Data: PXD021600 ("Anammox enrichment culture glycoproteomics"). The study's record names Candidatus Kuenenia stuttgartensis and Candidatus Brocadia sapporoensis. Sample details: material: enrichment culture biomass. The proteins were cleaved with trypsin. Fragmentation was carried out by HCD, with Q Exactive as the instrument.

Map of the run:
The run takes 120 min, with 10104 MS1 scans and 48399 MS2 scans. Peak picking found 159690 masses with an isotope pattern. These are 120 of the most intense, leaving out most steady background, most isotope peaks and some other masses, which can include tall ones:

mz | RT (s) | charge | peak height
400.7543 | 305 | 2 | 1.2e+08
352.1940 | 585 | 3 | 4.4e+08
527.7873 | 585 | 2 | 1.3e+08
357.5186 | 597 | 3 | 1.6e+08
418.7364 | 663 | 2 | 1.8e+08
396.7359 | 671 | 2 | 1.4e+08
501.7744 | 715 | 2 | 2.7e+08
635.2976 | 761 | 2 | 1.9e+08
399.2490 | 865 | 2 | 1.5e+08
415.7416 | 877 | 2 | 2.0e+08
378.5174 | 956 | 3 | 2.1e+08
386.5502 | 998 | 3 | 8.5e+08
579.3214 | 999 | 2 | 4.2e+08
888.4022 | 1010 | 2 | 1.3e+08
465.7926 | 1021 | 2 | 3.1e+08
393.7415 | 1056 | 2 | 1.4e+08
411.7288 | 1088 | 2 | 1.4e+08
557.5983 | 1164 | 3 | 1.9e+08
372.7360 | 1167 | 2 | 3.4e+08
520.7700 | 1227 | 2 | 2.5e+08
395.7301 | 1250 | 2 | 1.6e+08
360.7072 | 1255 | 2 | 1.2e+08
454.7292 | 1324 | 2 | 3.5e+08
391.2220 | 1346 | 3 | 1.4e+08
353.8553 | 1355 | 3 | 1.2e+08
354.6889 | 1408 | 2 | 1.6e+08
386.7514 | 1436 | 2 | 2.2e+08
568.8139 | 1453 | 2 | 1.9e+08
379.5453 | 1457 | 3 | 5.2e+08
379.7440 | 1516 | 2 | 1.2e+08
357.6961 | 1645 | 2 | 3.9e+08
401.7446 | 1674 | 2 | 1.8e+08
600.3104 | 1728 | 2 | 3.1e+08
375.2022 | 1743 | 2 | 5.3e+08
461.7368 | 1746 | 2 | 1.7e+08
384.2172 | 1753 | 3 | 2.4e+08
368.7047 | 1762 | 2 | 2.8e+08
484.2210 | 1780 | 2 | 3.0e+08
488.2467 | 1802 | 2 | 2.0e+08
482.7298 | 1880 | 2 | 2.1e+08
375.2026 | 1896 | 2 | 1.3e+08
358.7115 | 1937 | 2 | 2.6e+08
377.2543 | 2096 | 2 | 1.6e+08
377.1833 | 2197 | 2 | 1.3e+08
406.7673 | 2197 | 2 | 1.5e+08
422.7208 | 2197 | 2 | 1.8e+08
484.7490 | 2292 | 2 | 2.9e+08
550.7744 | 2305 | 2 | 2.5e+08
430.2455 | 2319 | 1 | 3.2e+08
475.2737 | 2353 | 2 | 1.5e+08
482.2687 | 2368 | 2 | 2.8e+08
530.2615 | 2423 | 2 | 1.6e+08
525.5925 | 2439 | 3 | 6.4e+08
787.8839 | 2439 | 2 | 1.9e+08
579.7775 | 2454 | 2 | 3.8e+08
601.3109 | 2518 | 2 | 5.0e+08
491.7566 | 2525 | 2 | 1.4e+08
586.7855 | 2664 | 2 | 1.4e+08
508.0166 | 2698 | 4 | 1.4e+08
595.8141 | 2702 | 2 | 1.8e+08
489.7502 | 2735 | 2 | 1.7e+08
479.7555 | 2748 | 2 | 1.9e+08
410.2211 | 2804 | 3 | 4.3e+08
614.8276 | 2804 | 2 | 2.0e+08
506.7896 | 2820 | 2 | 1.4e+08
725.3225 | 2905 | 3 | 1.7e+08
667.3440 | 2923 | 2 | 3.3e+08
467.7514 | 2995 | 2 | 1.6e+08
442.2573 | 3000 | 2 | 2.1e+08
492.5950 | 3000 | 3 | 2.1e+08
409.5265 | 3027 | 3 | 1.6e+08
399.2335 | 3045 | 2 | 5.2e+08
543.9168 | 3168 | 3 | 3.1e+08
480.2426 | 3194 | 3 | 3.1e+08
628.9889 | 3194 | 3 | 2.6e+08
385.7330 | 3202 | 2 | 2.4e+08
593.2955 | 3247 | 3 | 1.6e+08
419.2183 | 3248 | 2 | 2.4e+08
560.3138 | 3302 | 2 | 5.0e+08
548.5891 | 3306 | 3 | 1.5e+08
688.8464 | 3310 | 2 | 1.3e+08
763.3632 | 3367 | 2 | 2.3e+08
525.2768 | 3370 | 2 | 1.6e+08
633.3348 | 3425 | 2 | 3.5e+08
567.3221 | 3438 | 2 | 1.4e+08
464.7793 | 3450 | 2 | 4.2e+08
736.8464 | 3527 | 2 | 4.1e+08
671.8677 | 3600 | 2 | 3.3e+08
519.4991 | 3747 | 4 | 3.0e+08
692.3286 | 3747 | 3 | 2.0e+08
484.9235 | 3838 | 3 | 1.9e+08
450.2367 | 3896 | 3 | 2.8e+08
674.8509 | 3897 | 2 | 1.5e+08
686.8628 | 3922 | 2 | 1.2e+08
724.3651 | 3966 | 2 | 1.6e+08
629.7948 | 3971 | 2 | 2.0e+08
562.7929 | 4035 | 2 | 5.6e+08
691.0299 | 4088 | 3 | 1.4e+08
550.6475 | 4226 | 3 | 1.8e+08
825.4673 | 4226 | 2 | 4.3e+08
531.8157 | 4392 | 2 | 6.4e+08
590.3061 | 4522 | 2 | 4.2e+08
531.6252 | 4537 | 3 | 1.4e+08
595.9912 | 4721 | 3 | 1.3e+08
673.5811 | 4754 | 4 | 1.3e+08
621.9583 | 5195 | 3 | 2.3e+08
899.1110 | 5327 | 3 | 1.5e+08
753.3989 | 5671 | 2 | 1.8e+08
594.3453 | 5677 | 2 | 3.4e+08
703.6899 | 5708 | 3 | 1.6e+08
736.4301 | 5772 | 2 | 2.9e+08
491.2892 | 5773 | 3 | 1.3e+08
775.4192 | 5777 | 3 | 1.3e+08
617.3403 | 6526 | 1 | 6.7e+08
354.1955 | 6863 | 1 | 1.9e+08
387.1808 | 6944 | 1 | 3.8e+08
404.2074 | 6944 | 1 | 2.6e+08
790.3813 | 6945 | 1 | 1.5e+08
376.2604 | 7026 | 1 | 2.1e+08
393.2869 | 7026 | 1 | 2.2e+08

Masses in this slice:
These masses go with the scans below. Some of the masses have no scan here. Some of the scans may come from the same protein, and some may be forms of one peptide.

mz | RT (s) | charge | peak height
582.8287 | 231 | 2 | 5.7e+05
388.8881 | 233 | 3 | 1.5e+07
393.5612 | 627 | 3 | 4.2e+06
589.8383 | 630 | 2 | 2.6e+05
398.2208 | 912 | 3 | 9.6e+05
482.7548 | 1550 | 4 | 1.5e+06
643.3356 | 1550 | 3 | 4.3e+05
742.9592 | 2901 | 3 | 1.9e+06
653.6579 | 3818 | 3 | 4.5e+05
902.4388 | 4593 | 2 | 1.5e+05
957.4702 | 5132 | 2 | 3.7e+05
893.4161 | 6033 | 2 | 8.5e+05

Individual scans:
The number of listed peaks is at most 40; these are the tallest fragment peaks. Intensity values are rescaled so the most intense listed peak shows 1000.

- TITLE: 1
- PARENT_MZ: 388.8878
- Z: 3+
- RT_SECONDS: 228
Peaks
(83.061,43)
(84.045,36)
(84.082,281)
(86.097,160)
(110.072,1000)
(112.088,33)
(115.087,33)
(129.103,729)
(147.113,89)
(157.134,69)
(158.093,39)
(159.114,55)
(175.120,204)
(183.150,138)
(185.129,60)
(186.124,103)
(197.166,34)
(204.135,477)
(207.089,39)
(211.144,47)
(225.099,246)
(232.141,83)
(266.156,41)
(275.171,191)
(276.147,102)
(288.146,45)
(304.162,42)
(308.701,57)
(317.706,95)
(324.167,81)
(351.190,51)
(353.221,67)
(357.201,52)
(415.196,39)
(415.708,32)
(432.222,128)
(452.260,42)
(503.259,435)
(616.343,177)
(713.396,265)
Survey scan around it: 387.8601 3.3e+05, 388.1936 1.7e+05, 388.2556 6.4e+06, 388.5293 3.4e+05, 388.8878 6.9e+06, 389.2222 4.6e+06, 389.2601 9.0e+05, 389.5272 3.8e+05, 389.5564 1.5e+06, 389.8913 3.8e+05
Hits:
#1 HSVKPLAQER, high, 99%
Identified fragments: 84.05: E-H2O immonium, 84.08: K-NH3 immonium, 86.10: L/I immonium, 110.07: H immonium, 112.09: R-NH3 immonium, 157.13: internal LA-CO, 158.09: y1-NH3, 175.12: y1, 183.15: internal PL-CO, 185.13: internal LA, 207.09: b2-H2O, 211.14: internal PL, 225.10: b2, 266.16: b5-H2O++, 304.16: y2, 324.17: b3, 357.20: y6++, 415.20: y3-NH3, 432.22: y3, 452.26: b4, 503.26: y4, 616.34: y5, 713.40: y6

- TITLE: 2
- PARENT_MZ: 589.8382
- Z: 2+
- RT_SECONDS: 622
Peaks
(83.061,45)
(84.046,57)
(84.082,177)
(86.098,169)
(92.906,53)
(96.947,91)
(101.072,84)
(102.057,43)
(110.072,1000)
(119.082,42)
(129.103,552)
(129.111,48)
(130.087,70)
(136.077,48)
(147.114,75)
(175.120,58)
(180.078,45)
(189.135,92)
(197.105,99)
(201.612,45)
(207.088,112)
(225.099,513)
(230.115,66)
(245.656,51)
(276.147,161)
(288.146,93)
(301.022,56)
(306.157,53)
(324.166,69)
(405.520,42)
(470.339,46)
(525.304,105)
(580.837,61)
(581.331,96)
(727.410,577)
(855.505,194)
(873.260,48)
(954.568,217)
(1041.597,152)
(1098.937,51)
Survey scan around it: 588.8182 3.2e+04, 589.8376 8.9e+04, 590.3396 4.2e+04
Compared with scan 1, this peptide measures about 14.02 Da heavier. Shared peaks include that scan's b2, b3 and y1. Moved by the same mass: that scan's y6 to 727.41.
Hits:
#1 HSVKPLAQE[Methyl]R, medium, 65%
#2 HSVKPLAQER[Methyl], very low, 25%
Localization is not certain.
Identified fragments (top candidate): 84.05: Q-NH3 immonium, 84.08: K-NH3 immonium, 86.10: L/I immonium, 101.07: Q immonium, 110.07: H immonium, 175.12: y1, 197.11: a2, 207.09: b2-H2O, 225.10: b2, 306.16: b3-H2O, 324.17: b3, 580.84: parent-H2O++, 581.33: parent-NH3++, 727.41: y6, 855.51: y7, 954.57: y8, 1041.60: y9

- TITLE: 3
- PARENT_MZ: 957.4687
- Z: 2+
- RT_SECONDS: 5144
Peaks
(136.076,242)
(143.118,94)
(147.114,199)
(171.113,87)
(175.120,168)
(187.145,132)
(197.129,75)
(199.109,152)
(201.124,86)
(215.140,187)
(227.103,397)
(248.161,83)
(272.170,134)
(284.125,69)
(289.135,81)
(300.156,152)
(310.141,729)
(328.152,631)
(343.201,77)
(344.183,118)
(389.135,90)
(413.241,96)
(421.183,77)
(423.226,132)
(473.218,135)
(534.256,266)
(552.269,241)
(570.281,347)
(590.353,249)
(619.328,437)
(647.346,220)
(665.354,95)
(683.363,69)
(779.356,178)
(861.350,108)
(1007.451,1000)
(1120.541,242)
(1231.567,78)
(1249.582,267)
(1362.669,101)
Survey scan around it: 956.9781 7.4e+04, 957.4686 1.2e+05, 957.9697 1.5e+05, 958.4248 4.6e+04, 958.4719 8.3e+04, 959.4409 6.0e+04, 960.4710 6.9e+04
Hits:
#1 [Gln->pyro-Glu]-QIPETIELPMC[Carbamidomethyl]PSC[Carbamidomethyl]KK, fairly high, 90%
Identified fragments: 147.11: y1, 187.15: internal TI-CO, 197.13: a2, 199.11: internal PE-CO, 215.14: internal TI, 227.10: internal PE, 289.14: internal C[Carbamidomethyl]K, 310.14: internal PET-H2O, 328.15: internal PET, 344.18: internal ETI, 389.14: internal PMC[Carbamidomethyl], 473.22: internal PSC[Carbamidomethyl]K, 534.26: b5-H2O, 552.27: b5, 570.28: internal PETIE, 619.33: y5, 647.35: b6-H2O, 665.35: b6, 683.36: internal PETIEL, 779.36: y6, 1007.45: y8, 1120.54: y9, 1231.57: y10-H2O, 1249.58: y10, 1362.67: y11

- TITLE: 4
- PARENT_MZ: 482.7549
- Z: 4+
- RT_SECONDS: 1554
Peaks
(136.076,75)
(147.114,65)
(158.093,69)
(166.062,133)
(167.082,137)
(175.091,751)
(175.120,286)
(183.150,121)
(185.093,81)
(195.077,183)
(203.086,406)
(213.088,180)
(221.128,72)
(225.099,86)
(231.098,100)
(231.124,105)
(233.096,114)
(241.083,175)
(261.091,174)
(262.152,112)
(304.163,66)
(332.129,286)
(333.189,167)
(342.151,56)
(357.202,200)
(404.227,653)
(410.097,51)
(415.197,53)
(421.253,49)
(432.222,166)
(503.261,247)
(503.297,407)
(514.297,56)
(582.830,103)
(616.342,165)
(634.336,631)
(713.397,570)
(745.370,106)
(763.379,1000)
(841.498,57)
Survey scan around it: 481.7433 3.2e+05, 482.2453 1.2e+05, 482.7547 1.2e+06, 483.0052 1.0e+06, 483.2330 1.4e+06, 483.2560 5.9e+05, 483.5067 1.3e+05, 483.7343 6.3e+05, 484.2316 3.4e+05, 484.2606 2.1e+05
Relative to scan 1, this peptide measures about 763.35 Da heavier. The peaks in common include scan 1's y1, y2, y3, y4, y5, y6 and y6++.
Hits:
#1 EEETFKHSVKPLAQER, high, 99%
Identified fragments: 158.09: y1-NH3, 175.12: y1, 231.10: a2, 241.08: b2-H2O, 304.16: y2, 357.20: y6++, 415.20: y3-NH3, 421.25: y7++, 432.22: y3, 503.26: y4, 514.30: y9++, 582.83: y10++, 616.34: y5, 713.40: y6, 841.50: y7

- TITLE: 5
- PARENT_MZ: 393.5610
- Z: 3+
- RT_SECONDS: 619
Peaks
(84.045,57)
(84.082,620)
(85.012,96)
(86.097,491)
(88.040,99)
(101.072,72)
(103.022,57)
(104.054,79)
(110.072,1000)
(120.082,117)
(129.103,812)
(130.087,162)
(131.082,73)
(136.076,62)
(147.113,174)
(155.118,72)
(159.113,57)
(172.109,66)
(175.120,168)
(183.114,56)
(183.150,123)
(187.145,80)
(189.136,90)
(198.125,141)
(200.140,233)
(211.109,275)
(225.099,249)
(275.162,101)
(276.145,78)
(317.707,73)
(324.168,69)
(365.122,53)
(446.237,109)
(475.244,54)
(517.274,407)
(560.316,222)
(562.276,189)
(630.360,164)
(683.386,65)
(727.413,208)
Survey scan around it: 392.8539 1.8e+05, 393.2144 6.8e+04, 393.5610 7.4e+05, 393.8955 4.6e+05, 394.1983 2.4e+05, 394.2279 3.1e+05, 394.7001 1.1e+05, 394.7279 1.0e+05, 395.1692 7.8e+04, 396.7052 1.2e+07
Compared with scan 1, the neutral mass is about 14.02 Da heavier. Recurring here: scan 1's b2, b3 and y1. Shifted by that mass: scan 1's y3 to 446.24, y4 to 517.27, y5 to 630.36, y6 to 727.41.
Hits:
#1 HSVKPLAQE[Methyl]R, low, 60%
#2 HSVKPLAQER[Methyl], very low, 30%
Localization is not certain.
Identified fragments (top candidate): 84.05: Q-NH3 immonium, 84.08: K-NH3 immonium, 86.10: L/I immonium, 101.07: Q immonium, 110.07: H immonium, 175.12: y1, 225.10: b2, 275.16: b5++, 324.17: b3, 446.24: y3, 517.27: y4, 630.36: y5, 727.41: y6

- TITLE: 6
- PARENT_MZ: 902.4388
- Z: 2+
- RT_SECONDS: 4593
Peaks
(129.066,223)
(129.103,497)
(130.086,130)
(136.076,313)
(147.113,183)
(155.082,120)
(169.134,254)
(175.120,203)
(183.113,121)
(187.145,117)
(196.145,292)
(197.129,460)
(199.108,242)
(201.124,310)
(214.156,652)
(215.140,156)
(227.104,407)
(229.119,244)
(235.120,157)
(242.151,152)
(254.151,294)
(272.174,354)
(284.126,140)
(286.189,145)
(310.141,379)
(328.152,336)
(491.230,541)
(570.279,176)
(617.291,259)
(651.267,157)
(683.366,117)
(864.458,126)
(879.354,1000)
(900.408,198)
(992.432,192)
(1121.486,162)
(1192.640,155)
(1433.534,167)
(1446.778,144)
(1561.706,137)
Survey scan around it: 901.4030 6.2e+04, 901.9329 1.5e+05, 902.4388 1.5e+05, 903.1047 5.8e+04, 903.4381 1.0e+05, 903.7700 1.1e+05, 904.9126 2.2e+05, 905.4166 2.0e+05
Hits:
#1 QIPETIELPMC[Carbamidomethyl]PSC[Carbamidomethyl]K selected as M+1, fairly high, 95%
Identified fragments: 129.10: y1-H2O, 130.09: y1-NH3, 147.11: y1, 214.16: a2, 242.15: b2, 310.14: internal PET-H2O, 328.15: internal PET, 491.23: y4, 570.28: internal PETIE, 651.27: y5, 683.37: internal PETIEL, 879.35: y7, 992.43: y8, 1121.49: y9, 1561.71: y13

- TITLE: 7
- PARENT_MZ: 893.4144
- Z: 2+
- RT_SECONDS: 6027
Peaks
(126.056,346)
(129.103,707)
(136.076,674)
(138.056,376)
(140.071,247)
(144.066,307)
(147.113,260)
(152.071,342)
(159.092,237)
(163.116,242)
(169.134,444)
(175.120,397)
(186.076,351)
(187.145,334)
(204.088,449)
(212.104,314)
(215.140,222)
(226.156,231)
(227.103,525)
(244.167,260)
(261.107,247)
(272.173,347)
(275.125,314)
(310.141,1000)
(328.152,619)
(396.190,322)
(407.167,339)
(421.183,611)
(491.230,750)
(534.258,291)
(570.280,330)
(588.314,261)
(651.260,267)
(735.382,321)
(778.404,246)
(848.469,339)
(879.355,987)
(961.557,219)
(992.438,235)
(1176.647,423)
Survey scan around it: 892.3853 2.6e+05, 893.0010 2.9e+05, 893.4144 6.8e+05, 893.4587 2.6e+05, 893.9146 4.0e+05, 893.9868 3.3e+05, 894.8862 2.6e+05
Against scan 3, the neutral mass is about 128.11 Da lighter. Recurring here: that scan's y1. Moved by the same mass: scan 3's y5 to 491.23 (y4 here), y6 to 651.26 (y5 here), y8 to 879.36 (y7 here), y9 to 992.44 (y8 here).
Hits:
#1 [Gln->pyro-Glu]-QIPETIELPMC[Carbamidomethyl]PSC[Carbamidomethyl]K, fairly high, 90%
Identified fragments: 129.10: y1-H2O, 147.11: y1, 491.23: y4, 534.26: b5-H2O, 651.26: y5, 879.36: y7, 992.44: y8

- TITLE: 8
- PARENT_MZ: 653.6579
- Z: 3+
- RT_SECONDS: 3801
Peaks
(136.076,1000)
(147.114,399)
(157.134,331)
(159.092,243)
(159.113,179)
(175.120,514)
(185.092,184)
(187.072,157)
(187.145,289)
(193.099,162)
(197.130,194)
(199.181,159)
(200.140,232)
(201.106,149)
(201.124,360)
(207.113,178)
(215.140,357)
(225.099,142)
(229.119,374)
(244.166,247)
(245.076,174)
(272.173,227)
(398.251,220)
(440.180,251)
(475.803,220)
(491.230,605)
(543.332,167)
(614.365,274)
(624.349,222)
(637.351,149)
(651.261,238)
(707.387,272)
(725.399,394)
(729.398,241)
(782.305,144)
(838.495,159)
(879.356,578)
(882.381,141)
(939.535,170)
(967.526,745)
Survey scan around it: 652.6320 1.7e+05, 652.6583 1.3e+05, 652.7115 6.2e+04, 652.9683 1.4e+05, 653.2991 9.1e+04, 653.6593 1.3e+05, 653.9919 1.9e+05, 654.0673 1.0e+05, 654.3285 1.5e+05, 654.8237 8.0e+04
Compared with scan 7, the neutral mass is about 173.14 Da heavier. Recurring here: that scan's y1, y4, y5 and y7.
Hits:
#1 RQIPETIELPMC[Carbamidomethyl]PSC[Carbamidomethyl]K, high, 99%
Identified fragments: 147.11: y1, 398.25: b3, 440.18: y7++, 491.23: y4, 624.35: b5, 651.26: y5, 707.39: b6-H2O, 725.40: b6, 782.31: y6, 879.36: y7, 939.54: a8, 967.53: b8

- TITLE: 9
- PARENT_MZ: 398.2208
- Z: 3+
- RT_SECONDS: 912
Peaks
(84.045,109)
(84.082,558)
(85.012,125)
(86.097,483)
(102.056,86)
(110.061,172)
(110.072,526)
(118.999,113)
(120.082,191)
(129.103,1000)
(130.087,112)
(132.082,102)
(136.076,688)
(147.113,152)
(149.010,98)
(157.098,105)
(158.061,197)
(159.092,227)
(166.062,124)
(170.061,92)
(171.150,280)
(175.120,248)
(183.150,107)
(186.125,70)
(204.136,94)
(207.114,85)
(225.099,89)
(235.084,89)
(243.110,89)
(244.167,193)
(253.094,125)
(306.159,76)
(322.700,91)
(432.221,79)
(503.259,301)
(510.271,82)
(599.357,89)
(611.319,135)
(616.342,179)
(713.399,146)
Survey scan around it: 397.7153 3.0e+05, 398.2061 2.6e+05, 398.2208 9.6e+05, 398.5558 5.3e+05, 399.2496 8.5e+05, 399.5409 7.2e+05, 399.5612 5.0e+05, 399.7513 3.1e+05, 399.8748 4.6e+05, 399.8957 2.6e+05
Relative to scan 1, the neutral mass is about 28.00 Da heavier. Shared peaks include that scan's y1, y3, y4, y5 and y6. Moved by the same mass: that scan's b2 to 253.09.
Hits:
#1 [Formyl]-HSVKPLAQER, low, 60%
#2 HS[Formyl]VKPLAQER, very low, 15%
Localization is not certain.
Identified fragments (top candidate): 84.05: E-H2O immonium, 84.08: K-NH3 immonium, 86.10: L/I immonium, 102.06: E immonium, 110.07: H immonium, 166.06: b1, 175.12: y1, 225.10: a2, 235.08: b2-H2O, 253.09: b2, 432.22: y3, 503.26: y4, 616.34: y5, 713.40: y6

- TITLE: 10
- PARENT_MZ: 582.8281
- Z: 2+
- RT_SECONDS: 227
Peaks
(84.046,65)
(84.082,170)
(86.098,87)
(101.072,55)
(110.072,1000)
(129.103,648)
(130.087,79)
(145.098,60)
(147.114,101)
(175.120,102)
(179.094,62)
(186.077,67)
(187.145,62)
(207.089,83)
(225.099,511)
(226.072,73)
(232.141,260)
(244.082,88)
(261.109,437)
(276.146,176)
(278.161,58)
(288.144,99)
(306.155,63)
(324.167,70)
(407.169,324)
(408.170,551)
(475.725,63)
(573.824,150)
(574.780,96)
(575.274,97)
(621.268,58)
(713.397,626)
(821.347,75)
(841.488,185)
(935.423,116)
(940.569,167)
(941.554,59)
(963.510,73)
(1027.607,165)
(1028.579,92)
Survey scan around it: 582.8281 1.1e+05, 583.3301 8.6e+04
Same neutral mass as scan 1, in a different charge state and at about the same time. The peaks in common include scan 1's b2, b3, y1 and y6.
Hits:
#1 HSVKPLAQER, high, 99%
Identified fragments: 84.05: E-H2O immonium, 84.08: K-NH3 immonium, 86.10: L/I immonium, 101.07: Q immonium, 110.07: H immonium, 175.12: y1, 207.09: b2-H2O, 225.10: b2, 306.16: b3-H2O, 324.17: b3, 573.82: parent-H2O++, 713.40: y6, 841.49: y7, 940.57: y8, 1027.61: y9

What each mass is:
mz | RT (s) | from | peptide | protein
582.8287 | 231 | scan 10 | HSVKPLAQER | Uncharacterized protein (Q1Q4X7)
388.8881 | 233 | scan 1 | HSVKPLAQER | Uncharacterized protein (Q1Q4X7)
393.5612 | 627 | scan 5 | HSVKPLAQE[Methyl]R (site uncertain) | Uncharacterized protein (Q1Q4X7)
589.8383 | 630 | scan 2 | HSVKPLAQE[Methyl]R (site uncertain) | Uncharacterized protein (Q1Q4X7)
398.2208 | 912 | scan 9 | [Formyl]-HSVKPLAQER (uncertain) | Uncharacterized protein (Q1Q4X7), if the peptide is right
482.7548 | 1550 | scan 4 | EEETFKHSVKPLAQER | Uncharacterized protein (Q1Q4X7)
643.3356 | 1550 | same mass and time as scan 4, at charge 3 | EEETFKHSVKPLAQER | Uncharacterized protein (Q1Q4X7)
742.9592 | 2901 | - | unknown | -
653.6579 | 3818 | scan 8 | RQIPETIELPMC[Carbamidomethyl]PSC[Carbamidomethyl]K | Uncharacterized protein (Q1Q4X7)
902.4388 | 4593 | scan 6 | QIPETIELPMC[Carbamidomethyl]PSC[Carbamidomethyl]K selected as M+1 | Uncharacterized protein (Q1Q4X7)
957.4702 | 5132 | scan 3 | [Gln->pyro-Glu]-QIPETIELPMC[Carbamidomethyl]PSC[Carbamidomethyl]KK | Uncharacterized protein (Q1Q4X7)
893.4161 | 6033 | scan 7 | [Gln->pyro-Glu]-QIPETIELPMC[Carbamidomethyl]PSC[Carbamidomethyl]K | Uncharacterized protein (Q1Q4X7)

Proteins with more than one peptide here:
- Scans 1, 2, 3, 4, 5, 6, 7, 8 and 10: 5 peptides of Uncharacterized protein (KsCSTR_31520, Q1Q4X7, Kuenenia stuttgartiensis). These scans cover residues 30-61 of its 183 residues. Scan 9 may belong here too.